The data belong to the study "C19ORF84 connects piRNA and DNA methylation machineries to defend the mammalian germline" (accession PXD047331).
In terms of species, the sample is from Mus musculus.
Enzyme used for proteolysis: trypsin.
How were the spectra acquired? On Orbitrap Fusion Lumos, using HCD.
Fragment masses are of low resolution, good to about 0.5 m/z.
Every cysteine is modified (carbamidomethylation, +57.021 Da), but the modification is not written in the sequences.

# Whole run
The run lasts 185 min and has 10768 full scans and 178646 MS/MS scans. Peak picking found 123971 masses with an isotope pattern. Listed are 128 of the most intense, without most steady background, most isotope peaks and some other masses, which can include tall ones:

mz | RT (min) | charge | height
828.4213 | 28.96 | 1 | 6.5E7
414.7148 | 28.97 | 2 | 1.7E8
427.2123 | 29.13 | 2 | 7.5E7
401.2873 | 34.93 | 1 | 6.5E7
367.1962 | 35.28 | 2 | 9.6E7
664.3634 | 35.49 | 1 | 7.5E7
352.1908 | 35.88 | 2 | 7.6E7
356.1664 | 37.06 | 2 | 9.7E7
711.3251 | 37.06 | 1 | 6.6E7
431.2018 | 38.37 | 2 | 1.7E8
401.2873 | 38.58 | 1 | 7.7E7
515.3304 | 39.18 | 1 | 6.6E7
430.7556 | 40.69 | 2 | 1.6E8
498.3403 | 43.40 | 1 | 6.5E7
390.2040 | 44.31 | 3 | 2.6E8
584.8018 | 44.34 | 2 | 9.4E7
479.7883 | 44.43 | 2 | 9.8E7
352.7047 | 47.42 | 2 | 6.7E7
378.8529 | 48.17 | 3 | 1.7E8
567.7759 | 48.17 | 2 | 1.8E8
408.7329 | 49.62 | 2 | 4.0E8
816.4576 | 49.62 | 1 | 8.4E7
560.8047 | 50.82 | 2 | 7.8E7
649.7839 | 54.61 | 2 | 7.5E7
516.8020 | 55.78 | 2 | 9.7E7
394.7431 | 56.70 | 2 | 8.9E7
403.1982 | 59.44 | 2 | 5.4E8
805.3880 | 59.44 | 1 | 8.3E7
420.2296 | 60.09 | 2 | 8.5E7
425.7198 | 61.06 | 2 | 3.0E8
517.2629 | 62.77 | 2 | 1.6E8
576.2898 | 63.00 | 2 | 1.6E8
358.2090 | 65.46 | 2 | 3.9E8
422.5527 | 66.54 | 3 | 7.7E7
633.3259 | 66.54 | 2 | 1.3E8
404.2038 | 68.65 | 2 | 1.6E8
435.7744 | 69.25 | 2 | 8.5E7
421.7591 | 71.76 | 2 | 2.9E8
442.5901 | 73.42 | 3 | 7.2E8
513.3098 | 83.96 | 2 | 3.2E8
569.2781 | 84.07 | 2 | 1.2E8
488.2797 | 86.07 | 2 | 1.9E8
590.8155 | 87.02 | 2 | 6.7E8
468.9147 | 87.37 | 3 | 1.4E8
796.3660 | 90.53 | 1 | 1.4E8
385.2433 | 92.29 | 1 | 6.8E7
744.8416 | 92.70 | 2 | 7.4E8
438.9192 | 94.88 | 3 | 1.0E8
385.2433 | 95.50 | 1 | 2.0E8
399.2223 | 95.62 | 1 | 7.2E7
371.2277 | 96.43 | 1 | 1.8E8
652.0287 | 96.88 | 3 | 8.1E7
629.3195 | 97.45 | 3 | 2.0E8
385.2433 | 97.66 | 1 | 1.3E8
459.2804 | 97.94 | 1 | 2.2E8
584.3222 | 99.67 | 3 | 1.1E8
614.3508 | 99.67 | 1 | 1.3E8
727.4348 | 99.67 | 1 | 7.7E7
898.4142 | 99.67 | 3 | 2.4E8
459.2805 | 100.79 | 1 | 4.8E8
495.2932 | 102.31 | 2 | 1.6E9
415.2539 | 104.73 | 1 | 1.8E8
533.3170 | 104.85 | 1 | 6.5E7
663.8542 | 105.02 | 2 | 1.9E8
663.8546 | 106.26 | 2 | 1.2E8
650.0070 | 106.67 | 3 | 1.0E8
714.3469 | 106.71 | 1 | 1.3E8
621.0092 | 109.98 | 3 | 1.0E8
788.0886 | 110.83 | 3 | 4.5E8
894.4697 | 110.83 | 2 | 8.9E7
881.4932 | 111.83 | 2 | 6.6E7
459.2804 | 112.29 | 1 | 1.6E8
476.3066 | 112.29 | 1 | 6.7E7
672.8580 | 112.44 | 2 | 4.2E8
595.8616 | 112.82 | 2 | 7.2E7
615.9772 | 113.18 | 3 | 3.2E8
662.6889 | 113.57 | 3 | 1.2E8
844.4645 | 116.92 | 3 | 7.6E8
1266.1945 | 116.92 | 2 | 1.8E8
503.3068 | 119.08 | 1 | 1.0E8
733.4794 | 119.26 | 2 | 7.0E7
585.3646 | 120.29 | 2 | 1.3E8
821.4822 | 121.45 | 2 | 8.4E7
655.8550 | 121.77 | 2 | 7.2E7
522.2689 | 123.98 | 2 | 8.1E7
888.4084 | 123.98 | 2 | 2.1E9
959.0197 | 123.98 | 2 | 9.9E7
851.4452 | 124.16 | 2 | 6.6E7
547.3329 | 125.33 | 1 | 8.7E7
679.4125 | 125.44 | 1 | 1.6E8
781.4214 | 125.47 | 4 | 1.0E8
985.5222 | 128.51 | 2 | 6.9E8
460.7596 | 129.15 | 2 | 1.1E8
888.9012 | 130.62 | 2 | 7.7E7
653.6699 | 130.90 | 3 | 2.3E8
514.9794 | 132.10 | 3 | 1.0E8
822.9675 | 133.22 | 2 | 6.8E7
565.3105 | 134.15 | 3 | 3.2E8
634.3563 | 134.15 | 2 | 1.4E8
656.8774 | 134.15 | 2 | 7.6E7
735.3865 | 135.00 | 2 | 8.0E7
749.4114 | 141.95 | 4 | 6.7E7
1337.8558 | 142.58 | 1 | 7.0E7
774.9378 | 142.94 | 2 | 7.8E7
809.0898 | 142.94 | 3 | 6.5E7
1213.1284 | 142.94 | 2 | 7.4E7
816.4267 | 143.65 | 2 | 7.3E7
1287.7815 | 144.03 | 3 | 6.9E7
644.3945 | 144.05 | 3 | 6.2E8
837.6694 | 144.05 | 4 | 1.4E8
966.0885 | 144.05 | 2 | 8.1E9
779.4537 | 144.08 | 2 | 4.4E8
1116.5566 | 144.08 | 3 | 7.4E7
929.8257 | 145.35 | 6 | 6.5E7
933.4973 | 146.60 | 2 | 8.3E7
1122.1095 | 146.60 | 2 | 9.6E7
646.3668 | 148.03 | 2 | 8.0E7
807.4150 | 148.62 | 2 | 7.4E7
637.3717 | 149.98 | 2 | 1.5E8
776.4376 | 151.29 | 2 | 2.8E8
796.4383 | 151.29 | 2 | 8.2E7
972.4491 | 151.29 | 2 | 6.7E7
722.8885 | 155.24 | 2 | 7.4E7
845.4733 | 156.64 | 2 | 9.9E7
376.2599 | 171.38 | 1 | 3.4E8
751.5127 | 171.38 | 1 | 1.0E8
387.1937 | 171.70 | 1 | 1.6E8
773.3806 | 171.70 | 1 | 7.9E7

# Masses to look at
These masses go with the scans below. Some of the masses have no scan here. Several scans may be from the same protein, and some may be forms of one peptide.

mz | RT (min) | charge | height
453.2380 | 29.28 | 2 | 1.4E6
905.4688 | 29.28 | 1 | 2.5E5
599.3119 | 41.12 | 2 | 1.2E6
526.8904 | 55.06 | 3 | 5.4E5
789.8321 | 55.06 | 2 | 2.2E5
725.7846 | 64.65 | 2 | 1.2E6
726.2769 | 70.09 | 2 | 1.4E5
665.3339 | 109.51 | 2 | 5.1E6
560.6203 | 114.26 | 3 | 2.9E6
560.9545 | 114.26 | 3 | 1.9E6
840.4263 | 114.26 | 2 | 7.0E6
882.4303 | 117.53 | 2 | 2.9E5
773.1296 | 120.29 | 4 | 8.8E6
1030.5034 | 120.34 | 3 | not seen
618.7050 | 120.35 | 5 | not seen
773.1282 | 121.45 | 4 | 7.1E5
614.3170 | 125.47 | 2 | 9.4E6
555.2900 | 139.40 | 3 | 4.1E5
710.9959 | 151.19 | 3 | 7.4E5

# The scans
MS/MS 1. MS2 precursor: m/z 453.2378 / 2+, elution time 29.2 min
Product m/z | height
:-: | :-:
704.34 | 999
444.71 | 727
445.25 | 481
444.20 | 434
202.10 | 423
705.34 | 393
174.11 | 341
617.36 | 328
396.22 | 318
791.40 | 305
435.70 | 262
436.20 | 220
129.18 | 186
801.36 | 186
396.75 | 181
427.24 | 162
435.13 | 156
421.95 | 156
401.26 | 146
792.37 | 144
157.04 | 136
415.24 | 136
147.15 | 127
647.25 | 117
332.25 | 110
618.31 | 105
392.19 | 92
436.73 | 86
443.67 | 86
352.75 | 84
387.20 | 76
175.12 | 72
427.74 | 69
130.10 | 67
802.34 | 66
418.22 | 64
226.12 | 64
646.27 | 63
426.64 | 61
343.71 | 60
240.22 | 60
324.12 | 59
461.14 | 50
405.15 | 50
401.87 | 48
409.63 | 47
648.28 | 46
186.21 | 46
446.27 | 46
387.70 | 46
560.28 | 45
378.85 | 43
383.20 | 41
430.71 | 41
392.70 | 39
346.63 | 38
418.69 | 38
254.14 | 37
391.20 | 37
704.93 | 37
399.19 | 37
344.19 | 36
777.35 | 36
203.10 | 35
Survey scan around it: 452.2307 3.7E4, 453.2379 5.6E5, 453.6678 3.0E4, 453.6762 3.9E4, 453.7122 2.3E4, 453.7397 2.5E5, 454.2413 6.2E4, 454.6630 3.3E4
Explained peaks: 147.15 [y1]; 332.25 [y3]; 445.25 [y4]; 560.28 [y5]; 617.36 [y6]; 704.34 [y7]; 352.75 [y7++]; 791.40 [y8]; 396.22 [y8++]; 202.10 [b2]; 461.14 [b5]; 129.18 [y1-H2O]; 174.11 [a2]; 444.71 [parent-H2O++]; 446.27 [y4 iso1]; 618.31 [y6 iso1]; 792.37 [y8 iso1]
What it could be:
* NSSGDIGKK | almost certain
Source protein: SPARC-related modular calcium-binding protein 2 (Smoc2, Q8CD91)

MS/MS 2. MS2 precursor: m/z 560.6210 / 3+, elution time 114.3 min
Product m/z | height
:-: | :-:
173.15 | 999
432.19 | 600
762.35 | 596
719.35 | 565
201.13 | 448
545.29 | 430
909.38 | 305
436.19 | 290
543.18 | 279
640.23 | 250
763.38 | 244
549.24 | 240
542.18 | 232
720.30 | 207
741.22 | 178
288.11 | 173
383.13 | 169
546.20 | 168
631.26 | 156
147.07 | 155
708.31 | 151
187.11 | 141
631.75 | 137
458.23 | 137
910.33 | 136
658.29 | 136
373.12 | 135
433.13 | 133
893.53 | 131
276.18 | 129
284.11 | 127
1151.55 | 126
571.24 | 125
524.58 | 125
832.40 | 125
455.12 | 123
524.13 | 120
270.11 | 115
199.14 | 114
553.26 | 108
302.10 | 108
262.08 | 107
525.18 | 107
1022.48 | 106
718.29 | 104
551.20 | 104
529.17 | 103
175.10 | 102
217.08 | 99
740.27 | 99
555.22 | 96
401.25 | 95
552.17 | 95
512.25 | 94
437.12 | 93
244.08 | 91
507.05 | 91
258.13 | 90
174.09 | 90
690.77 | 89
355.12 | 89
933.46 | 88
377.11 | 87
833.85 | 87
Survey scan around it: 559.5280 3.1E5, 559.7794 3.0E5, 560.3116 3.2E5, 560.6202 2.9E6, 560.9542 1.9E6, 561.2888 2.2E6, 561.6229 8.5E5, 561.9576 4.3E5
Explained peaks: 175.10 [y1]; 276.18 [y2]; 432.19 [y4]; 545.29 [y5]; 762.35 [y7]; 909.38 [y8]; 455.12 [y8++]; 1022.48 [y9]; 1151.55 [y10]; 740.27 [y13++]; 201.13 [b2]; 302.10 [b3]; 401.25 [b4]; 529.17 [b5]; 658.29 [b6]; 258.13 [y2-H2O]; 284.11 [b3-H2O]; 173.15 [a2]; 512.25 [b5-NH3 or y9++]; 640.23 [y11++ or b6-H2O]; 433.13 [y4 iso1]; 546.20 [y5 iso1]; 763.38 [y7 iso1]; 910.33 [y8 iso1]
What it could be:
* SITVQELM(ox)GCLGVTR | almost certain
Source protein: SPARC-related modular calcium-binding protein 2 (Smoc2, Q8CD91)

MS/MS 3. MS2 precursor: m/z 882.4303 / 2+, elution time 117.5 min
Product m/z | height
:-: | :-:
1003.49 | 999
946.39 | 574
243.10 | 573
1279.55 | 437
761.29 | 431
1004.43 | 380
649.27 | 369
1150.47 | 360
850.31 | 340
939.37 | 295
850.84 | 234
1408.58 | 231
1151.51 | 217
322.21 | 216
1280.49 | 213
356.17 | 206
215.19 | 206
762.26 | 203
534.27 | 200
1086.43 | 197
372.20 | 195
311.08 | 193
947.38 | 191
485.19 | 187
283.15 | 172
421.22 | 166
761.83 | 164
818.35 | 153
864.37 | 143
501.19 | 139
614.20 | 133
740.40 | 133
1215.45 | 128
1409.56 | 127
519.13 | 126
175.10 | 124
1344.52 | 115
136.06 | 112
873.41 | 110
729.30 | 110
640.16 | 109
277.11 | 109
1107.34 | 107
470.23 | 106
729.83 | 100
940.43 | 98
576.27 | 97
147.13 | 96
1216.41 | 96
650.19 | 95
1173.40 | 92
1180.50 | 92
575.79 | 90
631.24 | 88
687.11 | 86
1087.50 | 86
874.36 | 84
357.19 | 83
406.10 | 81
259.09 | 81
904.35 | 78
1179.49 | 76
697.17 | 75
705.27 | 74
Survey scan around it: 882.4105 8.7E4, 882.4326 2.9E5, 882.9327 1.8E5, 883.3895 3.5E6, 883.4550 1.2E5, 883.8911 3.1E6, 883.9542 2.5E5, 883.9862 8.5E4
Explained peaks: 175.10 [y1]; 322.21 [y2]; 421.22 [y3]; 534.27 [y4]; 649.27 [y5]; 946.39 [y8]; 1003.49 [y9]; 1150.47 [y10]; 575.79 [y10++]; 1279.55 [y11]; 640.16 [y11++]; 1408.58 [y12]; 705.27 [y12++]; 243.10 [b2]; 356.17 [b3]; 485.19 [b4]; 614.20 [b5]; 761.29 [b6]; 818.35 [b7]; 215.19 [a2]; 631.24 [y5-H2O or y11-H2O++]; 873.41 [parent-H2O++]; 650.19 [y5 iso1]; 947.38 [y8 iso1]; 1004.43 [y9 iso1]; 1151.51 [y10 iso1]; 1280.49 [y11 iso1]; 1409.56 [y12 iso1]
What it could be:
* IELEEM(ox)GPSLDLVM(ox)R | almost certain
Source protein: Ribosome production factor 2 homolog (Rpf2, Q9JJ80)

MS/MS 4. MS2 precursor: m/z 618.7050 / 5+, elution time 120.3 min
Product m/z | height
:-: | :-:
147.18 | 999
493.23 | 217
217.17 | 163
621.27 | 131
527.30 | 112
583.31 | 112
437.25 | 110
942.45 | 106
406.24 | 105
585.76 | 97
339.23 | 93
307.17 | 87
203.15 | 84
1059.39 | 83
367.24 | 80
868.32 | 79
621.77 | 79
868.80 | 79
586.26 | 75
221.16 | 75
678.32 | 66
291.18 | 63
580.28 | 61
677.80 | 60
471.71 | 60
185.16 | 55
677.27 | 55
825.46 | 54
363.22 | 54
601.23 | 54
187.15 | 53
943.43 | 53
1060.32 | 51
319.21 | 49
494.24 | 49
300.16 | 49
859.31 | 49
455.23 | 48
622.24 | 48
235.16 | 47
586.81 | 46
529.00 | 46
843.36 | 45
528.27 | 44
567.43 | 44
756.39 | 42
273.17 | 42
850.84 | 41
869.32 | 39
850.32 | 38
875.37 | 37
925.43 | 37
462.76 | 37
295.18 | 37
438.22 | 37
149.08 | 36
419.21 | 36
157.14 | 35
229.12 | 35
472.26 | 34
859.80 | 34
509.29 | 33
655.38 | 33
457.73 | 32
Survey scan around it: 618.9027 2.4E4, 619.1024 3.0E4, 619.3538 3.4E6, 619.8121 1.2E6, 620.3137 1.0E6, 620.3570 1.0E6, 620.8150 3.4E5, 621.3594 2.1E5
Explained peaks: 319.21 [y3]; 406.24 [y4]; 493.23 [y5]; 580.28 [y6]; 677.27 [y7]; 339.23 [y7++]; 655.38 [b5]; 756.39 [b6]; 843.36 [b7]; 585.76 [b10++]; 621.27 [b11++]; 157.14 [y1-H2O]; 367.24 [a3]; 942.45 [b8 or y27+++]; 494.24 [y5 iso1]
What it could be:
* KHEFLTSVLDALSTDM(ox)VHAVSDPSSSSGR | almost certain
Source protein: SPARC-related modular calcium-binding protein 2 (Smoc2, Q8CD91)

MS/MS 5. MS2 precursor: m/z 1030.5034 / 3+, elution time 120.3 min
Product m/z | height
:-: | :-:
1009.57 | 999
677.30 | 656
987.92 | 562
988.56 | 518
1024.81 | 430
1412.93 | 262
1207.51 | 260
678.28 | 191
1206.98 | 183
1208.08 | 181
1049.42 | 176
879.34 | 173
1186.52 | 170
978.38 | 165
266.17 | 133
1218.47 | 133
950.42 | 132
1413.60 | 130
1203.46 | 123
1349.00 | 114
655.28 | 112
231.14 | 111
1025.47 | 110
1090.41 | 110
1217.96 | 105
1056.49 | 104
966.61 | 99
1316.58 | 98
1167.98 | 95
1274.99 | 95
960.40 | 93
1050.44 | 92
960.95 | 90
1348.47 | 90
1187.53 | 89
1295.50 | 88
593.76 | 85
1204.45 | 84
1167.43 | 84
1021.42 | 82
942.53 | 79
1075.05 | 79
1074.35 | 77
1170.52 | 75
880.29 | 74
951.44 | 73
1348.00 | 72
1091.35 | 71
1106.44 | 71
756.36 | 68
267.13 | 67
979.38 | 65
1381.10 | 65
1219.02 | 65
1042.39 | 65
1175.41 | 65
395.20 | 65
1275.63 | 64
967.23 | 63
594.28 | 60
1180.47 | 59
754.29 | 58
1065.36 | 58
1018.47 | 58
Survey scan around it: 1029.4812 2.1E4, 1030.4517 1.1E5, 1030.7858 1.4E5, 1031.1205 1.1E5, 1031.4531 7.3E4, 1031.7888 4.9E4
Same neutral mass as scan 4, in a different charge state and at about the same time. The peaks in common include scan 4's b5, b6 and y7.
Explained peaks: 677.30 [y7]; 879.34 [y9]; 978.38 [y10]; 1049.42 [y11]; 1186.52 [y12]; 593.76 [y12++]; 1074.35 [y21++]; 1167.98 [y23++]; 1218.47 [y24++]; 1274.99 [y25++]; 1348.47 [y26++]; 1412.93 [y27++]; 987.92 [y28+++]; 266.17 [b2]; 395.20 [b3]; 655.28 [b5]; 756.36 [b6]; 942.53 [b8]; 1170.52 [b10]; 1021.42 [b18++]; 1056.49 [b19++]; 1207.51 [b22++]; 1065.36 [y21-H2O++]; 960.40 [y19++ or y10-H2O]; 1024.81 [parent-H2O+++]; 678.28 [y7 iso1]; 880.29 [y9 iso1]; 979.38 [y10 iso1]; 1050.44 [y11 iso1]; 1187.53 [y12 iso1]
What it could be:
* KHEFLTSVLDALSTDM(ox)VHAVSDPSSSSGR | highly likely
Source protein: SPARC-related modular calcium-binding protein 2 (Smoc2, Q8CD91)

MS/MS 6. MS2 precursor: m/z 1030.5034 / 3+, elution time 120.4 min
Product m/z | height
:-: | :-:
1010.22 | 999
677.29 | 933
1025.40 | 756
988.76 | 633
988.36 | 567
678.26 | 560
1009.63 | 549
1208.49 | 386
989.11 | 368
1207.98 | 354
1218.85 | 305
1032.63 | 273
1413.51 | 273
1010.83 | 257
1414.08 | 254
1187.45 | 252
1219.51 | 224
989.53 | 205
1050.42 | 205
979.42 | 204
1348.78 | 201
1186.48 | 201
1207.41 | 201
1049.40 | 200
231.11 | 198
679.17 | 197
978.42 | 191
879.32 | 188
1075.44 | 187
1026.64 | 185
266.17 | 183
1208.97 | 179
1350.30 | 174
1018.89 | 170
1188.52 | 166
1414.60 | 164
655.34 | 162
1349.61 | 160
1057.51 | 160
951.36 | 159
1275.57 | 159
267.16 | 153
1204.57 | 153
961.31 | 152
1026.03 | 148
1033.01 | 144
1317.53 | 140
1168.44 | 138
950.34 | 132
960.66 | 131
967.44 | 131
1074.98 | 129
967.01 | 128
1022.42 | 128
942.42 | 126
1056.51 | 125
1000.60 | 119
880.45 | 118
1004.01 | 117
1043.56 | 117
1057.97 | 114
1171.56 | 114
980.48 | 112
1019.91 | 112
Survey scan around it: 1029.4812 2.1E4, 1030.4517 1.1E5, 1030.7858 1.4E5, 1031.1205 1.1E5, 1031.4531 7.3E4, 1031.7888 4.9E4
The same precursor as scan 5 and at about the same time. Shared peaks include that scan's b8, b19++, b22++, y7, y9, y10, y11 and y12.
Explained peaks: 677.29 [y7]; 879.32 [y9]; 978.42 [y10]; 1049.40 [y11]; 1186.48 [y12]; 960.66 [y19++]; 1074.98 [y21++]; 266.17 [b2]; 655.34 [b5]; 942.42 [b8]; 1056.51 [b19++]; 1207.41 [b22++]; 961.31 [y10-NH3]; 1168.44 [y12-H2O]; 880.45 [y9 iso1]
What it could be:
* KHEFLTSVLDALSTDM(ox)VHAVSDPSSSSGR | highly likely
Source protein: SPARC-related modular calcium-binding protein 2 (Smoc2, Q8CD91)

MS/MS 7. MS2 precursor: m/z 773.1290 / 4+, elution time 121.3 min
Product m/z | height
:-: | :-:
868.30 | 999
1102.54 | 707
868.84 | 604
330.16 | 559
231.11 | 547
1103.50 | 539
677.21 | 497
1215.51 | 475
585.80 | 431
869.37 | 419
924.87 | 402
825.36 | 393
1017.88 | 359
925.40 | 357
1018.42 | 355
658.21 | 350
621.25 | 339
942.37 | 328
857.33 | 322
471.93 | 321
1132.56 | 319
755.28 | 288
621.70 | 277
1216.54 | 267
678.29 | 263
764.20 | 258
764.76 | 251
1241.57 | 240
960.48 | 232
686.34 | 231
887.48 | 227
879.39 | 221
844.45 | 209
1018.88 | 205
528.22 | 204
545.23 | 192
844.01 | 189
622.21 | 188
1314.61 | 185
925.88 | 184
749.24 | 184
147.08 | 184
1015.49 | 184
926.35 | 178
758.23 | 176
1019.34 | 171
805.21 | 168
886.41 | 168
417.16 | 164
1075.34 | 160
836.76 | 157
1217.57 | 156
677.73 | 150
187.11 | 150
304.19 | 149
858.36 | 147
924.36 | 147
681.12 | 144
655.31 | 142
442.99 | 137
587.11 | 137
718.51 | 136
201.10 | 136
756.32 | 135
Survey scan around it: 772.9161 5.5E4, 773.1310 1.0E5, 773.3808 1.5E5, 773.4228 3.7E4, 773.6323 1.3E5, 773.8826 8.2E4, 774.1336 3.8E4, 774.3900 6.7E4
Same neutral mass as scan 5, at another charge. The peaks in common include scan 5's b5, y7 and y9.
Explained peaks: 677.21 [y7]; 879.39 [y9]; 868.30 [y17++]; 924.87 [y18++]; 1017.88 [y20++]; 655.31 [b5]; 471.93 [b8++]; 528.22 [b9++]; 585.80 [b10++]; 1241.57 [b11]; 621.25 [b11++]; 681.12 [b18+++]; 805.21 [b22+++]; 825.36 [y16++ or b7-H2O]; 942.37 [b8 or y27+++]; 960.48 [y19++ or y10-H2O]
What it could be:
* KHEFLTSVLDALSTDM(ox)VHAVSDPSSSSGR | highly likely
Source protein: SPARC-related modular calcium-binding protein 2 (Smoc2, Q8CD91)

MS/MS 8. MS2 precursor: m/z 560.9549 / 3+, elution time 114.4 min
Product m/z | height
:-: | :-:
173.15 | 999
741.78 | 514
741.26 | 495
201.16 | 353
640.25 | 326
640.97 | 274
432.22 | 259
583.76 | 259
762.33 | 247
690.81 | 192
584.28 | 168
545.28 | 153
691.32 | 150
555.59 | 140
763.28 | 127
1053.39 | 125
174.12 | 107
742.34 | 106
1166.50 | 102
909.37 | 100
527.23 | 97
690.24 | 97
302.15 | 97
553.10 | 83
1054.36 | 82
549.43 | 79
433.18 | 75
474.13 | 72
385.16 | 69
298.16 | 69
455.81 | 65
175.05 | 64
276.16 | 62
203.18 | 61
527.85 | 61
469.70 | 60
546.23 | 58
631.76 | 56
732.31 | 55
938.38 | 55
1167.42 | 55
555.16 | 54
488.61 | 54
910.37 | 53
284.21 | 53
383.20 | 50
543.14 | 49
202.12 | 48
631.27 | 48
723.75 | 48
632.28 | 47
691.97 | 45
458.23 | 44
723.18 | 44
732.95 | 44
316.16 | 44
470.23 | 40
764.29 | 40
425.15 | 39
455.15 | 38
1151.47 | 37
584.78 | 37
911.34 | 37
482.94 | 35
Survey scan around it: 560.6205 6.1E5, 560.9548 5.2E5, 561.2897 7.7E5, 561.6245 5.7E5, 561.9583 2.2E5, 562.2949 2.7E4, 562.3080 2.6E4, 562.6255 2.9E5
Explained peaks: 276.16 [y2]; 432.22 [y4]; 545.28 [y5]; 762.33 [y7]; 909.37 [y8]; 455.15 [y8++]; 1151.47 [y10]; 640.25 [y11++]; 690.24 [y12++]; 201.16 [b2]; 302.15 [b3]; 527.23 [y5-H2O]; 284.21 [b3-H2O]; 383.20 [b4-H2O]; 173.15 [a2]; 433.18 [y4 iso1]; 546.23 [y5 iso1]; 763.28 [y7 iso1]; 910.37 [y8 iso1]
What it could be:
* SITVQELM(ox)GCLGVTR picked at isotope +1 | almost certain
Source protein: SPARC-related modular calcium-binding protein 2 (Smoc2, Q8CD91)

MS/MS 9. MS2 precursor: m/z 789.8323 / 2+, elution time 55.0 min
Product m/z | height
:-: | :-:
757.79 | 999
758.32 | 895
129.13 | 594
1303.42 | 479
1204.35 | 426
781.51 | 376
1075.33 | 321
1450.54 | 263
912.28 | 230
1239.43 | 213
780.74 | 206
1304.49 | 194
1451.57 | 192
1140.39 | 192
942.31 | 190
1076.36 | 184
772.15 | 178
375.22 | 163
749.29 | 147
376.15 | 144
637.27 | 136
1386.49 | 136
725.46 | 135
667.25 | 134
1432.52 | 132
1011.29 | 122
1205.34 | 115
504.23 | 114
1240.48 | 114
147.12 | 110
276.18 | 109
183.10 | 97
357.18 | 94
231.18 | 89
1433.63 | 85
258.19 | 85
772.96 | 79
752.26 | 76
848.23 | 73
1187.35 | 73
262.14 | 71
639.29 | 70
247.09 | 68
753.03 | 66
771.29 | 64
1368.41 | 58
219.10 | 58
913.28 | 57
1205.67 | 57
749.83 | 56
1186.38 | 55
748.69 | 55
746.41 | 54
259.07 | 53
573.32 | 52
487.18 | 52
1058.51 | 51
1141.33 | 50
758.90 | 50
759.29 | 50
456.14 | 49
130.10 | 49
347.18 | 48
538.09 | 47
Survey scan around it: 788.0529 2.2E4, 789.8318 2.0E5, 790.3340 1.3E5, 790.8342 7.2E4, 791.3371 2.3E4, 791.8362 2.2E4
Explained peaks: 147.12 [y1]; 262.14 [y2]; 376.15 [y3]; 637.27 [y5]; 752.26 [y6]; 912.28 [y7]; 1075.33 [y8]; 538.09 [y8++]; 1204.35 [y9]; 1303.42 [y10]; 1450.54 [y11]; 276.18 [b2]; 375.22 [b3]; 504.23 [b4]; 667.25 [b5]; 942.31 [b7]; 1432.52 [b11]; 129.13 [y1-H2O]; 1187.35 [y9-NH3]; 258.19 [b2-H2O]; 357.18 [b3-H2O]; 487.18 [b4-NH3]; 347.18 [a3]; 639.29 [a5]; 780.74 [parent-H2O++]; 913.28 [y7 iso1]; 1076.36 [y8 iso1]; 1205.34 [y9 iso1]; 1304.49 [y10 iso1]; 1433.63 [b11 iso1]; 1451.57 [y11 iso1]
What it could be:
* KFVEYCDM(ox)NNDK | almost certain
Source protein: SPARC-related modular calcium-binding protein 2 (Smoc2, Q8CD91)

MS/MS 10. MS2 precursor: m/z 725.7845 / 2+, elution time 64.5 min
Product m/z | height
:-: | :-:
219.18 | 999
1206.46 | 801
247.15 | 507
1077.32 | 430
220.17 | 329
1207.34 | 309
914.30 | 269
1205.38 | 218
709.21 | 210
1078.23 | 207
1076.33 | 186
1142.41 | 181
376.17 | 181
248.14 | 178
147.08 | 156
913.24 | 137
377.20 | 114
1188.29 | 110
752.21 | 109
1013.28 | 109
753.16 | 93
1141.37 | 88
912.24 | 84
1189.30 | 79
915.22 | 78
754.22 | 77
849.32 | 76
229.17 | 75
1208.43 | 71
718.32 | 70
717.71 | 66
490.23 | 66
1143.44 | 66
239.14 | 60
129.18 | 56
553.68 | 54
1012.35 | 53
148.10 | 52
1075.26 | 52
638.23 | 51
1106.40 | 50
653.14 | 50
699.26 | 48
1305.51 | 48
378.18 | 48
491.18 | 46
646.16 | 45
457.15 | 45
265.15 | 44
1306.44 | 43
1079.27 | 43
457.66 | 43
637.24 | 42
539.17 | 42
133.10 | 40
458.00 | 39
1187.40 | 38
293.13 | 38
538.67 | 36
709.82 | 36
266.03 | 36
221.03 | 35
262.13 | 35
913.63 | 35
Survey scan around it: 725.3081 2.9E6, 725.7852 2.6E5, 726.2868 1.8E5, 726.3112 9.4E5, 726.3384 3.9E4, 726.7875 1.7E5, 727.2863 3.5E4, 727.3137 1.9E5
Compared with scan 9, this peptide measures about 128.10 Da lighter. The peaks in common include that scan's y1, y2, y5, y6 and y7. Shifted by that mass: that scan's b3 to 247.15 (b2 here), b5 to 539.17 (b4 here).
Explained peaks: 147.08 [y1]; 262.13 [y2]; 490.23 [y4]; 637.24 [y5]; 752.21 [y6]; 912.24 [y7]; 247.15 [b2]; 539.17 [b4]; 699.26 [b5]; 1187.40 [y9-NH3]; 229.17 [b2-H2O]; 219.18 [a2]; 376.17 [y3 or b3]
What it could be:
* FVEYCDM(ox)NNDK | almost certain
Source protein: SPARC-related modular calcium-binding protein 2 (Smoc2, Q8CD91)

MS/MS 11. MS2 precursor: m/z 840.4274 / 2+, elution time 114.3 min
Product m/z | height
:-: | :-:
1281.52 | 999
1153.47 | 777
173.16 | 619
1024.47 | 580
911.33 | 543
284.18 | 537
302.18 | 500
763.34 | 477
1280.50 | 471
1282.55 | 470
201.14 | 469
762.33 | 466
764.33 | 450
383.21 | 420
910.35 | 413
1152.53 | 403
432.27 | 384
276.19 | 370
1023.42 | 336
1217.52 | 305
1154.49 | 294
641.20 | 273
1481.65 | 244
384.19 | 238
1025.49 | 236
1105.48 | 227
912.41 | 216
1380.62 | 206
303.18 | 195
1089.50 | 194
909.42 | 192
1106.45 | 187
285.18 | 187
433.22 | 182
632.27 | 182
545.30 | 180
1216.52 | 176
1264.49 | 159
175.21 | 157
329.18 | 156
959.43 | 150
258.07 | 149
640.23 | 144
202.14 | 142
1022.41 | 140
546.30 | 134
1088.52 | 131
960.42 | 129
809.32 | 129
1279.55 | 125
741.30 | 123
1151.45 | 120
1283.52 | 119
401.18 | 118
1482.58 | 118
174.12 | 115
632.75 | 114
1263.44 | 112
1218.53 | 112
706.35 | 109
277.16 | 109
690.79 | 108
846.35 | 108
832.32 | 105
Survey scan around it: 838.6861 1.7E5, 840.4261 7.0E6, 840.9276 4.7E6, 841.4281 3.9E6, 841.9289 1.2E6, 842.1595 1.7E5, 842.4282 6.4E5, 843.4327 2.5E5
The same neutral mass as scan 2, at another charge and at about the same time. Shared peaks include scan 2's y1, y2, y4, y5, y7, y8, y9 and y10.
Explained peaks: 175.21 [y1]; 276.19 [y2]; 432.27 [y4]; 545.30 [y5]; 762.33 [y7]; 909.42 [y8]; 1022.41 [y9]; 1151.45 [y10]; 1279.55 [y11]; 201.14 [b2]; 302.18 [b3]; 401.18 [b4]; 258.07 [y2-H2O]; 284.18 [b3-H2O]; 383.21 [b4-H2O]; 173.16 [a2]; 640.23 [y11++ or b6-H2O]
What it could be:
* SITVQELM(ox)GCLGVTR | almost certain
Source protein: SPARC-related modular calcium-binding protein 2 (Smoc2, Q8CD91)

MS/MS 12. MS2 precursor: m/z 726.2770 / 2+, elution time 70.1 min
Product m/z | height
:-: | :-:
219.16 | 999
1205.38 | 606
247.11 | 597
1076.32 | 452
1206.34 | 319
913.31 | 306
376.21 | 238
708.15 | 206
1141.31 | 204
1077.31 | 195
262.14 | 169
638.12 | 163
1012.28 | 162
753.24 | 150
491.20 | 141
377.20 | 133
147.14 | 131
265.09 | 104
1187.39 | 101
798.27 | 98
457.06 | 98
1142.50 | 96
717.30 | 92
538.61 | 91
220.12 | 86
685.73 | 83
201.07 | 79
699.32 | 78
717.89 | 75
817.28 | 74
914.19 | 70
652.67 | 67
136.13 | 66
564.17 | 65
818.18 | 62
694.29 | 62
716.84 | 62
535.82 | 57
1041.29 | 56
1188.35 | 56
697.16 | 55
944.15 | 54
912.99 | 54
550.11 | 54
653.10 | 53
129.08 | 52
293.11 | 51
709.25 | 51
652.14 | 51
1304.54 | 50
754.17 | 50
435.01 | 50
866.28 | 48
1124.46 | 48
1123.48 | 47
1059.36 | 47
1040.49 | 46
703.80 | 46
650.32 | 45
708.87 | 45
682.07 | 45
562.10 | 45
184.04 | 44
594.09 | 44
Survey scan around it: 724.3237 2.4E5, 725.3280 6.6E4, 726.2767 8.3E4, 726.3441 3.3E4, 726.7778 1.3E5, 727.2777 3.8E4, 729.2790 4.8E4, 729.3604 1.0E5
Relative to scan 10, this peptide measures about 0.99 Da heavier. The peaks in common include that scan's b2, b5, y1 and y2.
Explained peaks: 147.14 [y1]; 262.14 [y2]; 377.20 [y3]; 491.20 [y4]; 638.12 [y5]; 753.24 [y6]; 913.31 [y7]; 457.06 [y7++]; 1076.32 [y8]; 538.61 [y8++]; 1205.38 [y9]; 1304.54 [y10]; 652.67 [y10++]; 247.11 [b2]; 376.21 [b3]; 699.32 [b5]; 129.08 [y1-H2O]; 1059.36 [y8-NH3]; 1187.39 [y9-H2O]; 219.16 [a2]; 717.30 [parent-H2O++]; 136.13 [immonium Y]; 754.17 [y6 iso1]; 914.19 [y7 iso1]; 1077.31 [y8 iso1]; 1206.34 [y9 iso1]
What it could be:
* FVEYCDM(ox)NN(deam)DK | highly likely
* FVEYCDM(ox)N(deam)NDK | less likely
Source protein: SPARC-related modular calcium-binding protein 2 (Smoc2, Q8CD91)

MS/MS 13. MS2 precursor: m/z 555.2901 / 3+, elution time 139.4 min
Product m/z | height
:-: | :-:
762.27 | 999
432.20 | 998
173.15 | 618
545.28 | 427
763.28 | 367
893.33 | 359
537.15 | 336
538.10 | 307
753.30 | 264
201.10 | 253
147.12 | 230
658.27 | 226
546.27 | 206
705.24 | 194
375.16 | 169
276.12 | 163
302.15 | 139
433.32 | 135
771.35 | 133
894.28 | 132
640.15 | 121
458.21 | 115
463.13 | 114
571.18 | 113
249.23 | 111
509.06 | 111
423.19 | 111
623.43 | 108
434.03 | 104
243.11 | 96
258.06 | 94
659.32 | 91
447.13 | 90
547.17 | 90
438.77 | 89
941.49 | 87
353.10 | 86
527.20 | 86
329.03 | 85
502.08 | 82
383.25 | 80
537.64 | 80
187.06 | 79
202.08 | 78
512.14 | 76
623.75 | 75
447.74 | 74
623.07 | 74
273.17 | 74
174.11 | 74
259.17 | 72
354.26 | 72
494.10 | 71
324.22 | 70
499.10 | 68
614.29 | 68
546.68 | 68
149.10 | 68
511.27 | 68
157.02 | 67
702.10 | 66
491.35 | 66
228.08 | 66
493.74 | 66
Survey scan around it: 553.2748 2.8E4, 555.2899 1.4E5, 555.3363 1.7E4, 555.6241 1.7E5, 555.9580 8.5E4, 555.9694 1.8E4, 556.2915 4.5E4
Compared with scan 11, this peptide measures about 15.99 Da lighter. The peaks in common include that scan's b2, b3, y2, y4, y5 and y7. Moved by the same mass: that scan's y8 to 893.33.
Explained peaks: 276.12 [y2]; 375.16 [y3]; 432.20 [y4]; 545.28 [y5]; 273.17 [y5++]; 705.24 [y6]; 353.10 [y6++]; 762.27 [y7]; 893.33 [y8]; 447.13 [y8++]; 201.10 [b2]; 302.15 [b3]; 658.27 [b6]; 771.35 [b7]; 157.02 [y1-H2O]; 258.06 [y2-H2O]; 623.43 [y11-H2O++]; 383.25 [b4-H2O]; 511.27 [b5-H2O]; 512.14 [b5-NH3]; 173.15 [a2]; 433.32 [y4 iso1]; 546.27 [y5 iso1]; 659.32 [b6 iso1]; 763.28 [y7 iso1]; 894.28 [y8 iso1]
What it could be:
* SITVQELMGCLGVTR | almost certain
Source protein: SPARC-related modular calcium-binding protein 2 (Smoc2, Q8CD91)

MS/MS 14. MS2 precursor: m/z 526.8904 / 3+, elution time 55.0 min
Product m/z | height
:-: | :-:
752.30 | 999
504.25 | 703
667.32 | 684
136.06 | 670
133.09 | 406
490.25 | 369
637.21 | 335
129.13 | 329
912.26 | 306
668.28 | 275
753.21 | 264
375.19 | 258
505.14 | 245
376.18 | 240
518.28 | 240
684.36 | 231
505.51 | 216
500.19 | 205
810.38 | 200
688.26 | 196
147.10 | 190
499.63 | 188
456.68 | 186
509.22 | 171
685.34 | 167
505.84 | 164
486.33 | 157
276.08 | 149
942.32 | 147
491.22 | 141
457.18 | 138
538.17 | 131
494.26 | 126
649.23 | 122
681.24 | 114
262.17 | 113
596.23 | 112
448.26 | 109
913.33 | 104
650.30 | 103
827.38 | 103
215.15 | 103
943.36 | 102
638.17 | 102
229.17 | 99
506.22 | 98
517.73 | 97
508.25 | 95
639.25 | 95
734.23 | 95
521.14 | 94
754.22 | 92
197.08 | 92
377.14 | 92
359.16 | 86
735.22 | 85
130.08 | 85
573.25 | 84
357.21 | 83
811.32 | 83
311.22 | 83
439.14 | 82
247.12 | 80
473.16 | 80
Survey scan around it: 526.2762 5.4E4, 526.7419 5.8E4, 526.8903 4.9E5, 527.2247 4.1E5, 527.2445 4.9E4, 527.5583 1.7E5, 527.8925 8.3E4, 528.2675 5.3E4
The same neutral mass as scan 9, in a different charge state and at about the same time. Shared peaks include scan 9's b7, y1, y2, y3, y5, y6, y7 and y8++.
Explained peaks: 147.10 [y1]; 262.17 [y2]; 376.18 [y3]; 490.25 [y4]; 637.21 [y5]; 752.30 [y6]; 912.26 [y7]; 456.68 [y7++]; 538.17 [y8++]; 276.08 [b2]; 375.19 [b3]; 504.25 [b4]; 667.32 [b5]; 827.38 [b6]; 942.32 [b7]; 129.13 [y1-H2O]; 359.16 [y3-NH3]; 473.16 [y4-NH3]; 357.21 [b3-H2O]; 521.14 [parent-H2O+++]; 136.06 [immonium Y]; 491.22 [y4 iso1]; 505.14 [b4 iso1]; 638.17 [y5 iso1]; 668.28 [b5 iso1]; 753.21 [y6 iso1]; 913.33 [y7 iso1]; 943.36 [b7 iso1]
What it could be:
* KFVEYCDM(ox)NNDK | almost certain
Source protein: SPARC-related modular calcium-binding protein 2 (Smoc2, Q8CD91)

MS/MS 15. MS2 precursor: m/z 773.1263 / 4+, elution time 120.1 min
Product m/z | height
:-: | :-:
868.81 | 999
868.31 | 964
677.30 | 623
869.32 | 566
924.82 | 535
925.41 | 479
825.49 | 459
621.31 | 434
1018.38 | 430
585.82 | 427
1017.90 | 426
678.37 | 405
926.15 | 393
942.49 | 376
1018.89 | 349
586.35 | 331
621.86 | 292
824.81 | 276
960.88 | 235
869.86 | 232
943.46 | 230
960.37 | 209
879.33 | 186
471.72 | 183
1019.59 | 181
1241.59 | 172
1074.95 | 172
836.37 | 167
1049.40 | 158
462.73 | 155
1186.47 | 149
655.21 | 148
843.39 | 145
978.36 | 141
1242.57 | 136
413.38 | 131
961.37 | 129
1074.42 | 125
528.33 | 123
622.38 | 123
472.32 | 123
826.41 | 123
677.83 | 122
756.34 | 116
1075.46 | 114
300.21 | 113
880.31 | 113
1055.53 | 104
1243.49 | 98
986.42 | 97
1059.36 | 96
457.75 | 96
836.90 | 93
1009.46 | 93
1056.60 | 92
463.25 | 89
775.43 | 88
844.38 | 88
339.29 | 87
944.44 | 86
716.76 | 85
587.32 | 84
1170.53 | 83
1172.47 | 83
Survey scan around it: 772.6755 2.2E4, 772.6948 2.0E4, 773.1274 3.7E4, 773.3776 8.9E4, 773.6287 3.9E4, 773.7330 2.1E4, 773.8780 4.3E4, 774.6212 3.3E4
Same precursor as scan 7. The peaks in common include that scan's b5, b8++, b9++, b10++, b11, b11++, y7 and y9.
Explained peaks: 677.30 [y7]; 339.29 [y7++]; 879.33 [y9]; 978.36 [y10]; 1049.40 [y11]; 1186.47 [y12]; 824.81 [y16++]; 868.81 [y17++]; 960.88 [y19++]; 1018.38 [y20++]; 1074.95 [y21++]; 655.21 [b5]; 756.34 [b6]; 843.39 [b7]; 942.49 [b8]; 471.72 [b8++]; 1055.53 [b9]; 528.33 [b9++]; 1170.53 [b10]; 585.82 [b10++]; 1241.59 [b11]; 621.31 [b11++]; 677.83 [b12++]; 716.76 [y14++ or y21+++]; 924.82 [y18++ or b26+++]; 844.38 [b7 iso1]; 880.31 [y9 iso1]; 943.46 [b8 iso1]; 1242.57 [b11 iso1]
What it could be:
* KHEFLTSVLDALSTDM(ox)VHAVSDPSSSSGR | almost certain
Source protein: SPARC-related modular calcium-binding protein 2 (Smoc2, Q8CD91)

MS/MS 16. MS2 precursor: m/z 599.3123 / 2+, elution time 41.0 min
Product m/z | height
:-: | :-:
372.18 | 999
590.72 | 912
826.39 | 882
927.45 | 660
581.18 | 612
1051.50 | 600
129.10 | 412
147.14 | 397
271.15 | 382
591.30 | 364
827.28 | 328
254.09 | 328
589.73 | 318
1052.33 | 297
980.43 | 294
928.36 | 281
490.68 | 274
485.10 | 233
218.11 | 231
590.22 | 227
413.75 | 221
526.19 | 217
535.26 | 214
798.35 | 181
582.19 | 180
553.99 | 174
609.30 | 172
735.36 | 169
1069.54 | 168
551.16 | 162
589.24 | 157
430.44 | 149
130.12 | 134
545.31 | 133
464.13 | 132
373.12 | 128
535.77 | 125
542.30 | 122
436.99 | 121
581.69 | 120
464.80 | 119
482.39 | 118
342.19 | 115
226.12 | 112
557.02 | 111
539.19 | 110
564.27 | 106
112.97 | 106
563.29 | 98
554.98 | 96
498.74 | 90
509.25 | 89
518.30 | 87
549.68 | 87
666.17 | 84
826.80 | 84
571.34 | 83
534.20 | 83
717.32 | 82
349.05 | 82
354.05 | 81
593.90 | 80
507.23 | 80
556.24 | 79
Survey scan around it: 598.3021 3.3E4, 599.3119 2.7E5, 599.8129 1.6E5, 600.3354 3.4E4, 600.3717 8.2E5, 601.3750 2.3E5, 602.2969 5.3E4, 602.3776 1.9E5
Explained peaks: 147.14 [y1]; 218.11 [y2]; 372.18 [y4]; 589.24 [y6]; 717.32 [y7]; 927.45 [y9]; 542.30 [y10++]; 271.15 [b2]; 609.30 [b5]; 826.39 [b7]; 980.43 [b9]; 1051.50 [b10]; 129.10 [y1-H2O]; 254.09 [b2-NH3]; 798.35 [a7]; 590.72 [parent-H2O++]; 373.12 [y4 iso1]; 928.36 [y9 iso1]; 1052.33 [b10 iso1]
What it could be:
* NRPLQGCPGAK | almost certain
Source protein: SPARC-related modular calcium-binding protein 2 (Smoc2, Q8CD91)

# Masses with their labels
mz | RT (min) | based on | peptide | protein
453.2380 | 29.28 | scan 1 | NSSGDIGKK | Smoc2
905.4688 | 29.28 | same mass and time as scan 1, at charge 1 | NSSGDIGKK | Smoc2
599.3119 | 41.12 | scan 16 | NRPLQGCPGAK | Smoc2
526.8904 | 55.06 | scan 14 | KFVEYCDM(ox)NNDK | Smoc2
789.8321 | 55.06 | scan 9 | KFVEYCDM(ox)NNDK | Smoc2
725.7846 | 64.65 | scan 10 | FVEYCDM(ox)NNDK | Smoc2
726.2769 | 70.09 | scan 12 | FVEYCDM(ox)NN(deam)DK (site uncertain) | Smoc2
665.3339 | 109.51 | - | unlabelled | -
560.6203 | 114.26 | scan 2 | SITVQELM(ox)GCLGVTR | Smoc2
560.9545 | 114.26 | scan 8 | SITVQELM(ox)GCLGVTR picked at isotope +1 | Smoc2
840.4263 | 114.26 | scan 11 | SITVQELM(ox)GCLGVTR | Smoc2
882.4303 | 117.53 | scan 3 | IELEEM(ox)GPSLDLVM(ox)R | Rpf2
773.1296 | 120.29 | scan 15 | KHEFLTSVLDALSTDM(ox)VHAVSDPSSSSGR | Smoc2
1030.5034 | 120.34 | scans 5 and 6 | KHEFLTSVLDALSTDM(ox)VHAVSDPSSSSGR | Smoc2
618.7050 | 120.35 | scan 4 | KHEFLTSVLDALSTDM(ox)VHAVSDPSSSSGR | Smoc2
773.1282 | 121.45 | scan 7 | KHEFLTSVLDALSTDM(ox)VHAVSDPSSSSGR | Smoc2
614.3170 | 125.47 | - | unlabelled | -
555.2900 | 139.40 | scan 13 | SITVQELMGCLGVTR | Smoc2
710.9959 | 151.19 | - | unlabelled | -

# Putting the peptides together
- Scans 1, 2, 4, 5, 6, 7, 8, 9, 10, 11, 12, 13, 14, 15 and 16: 6 peptides of SPARC-related modular calcium-binding protein 2 (Smoc2, Q8CD91). These scans cover residues 298-337, 362-370 and 391-417 of its 447 residues.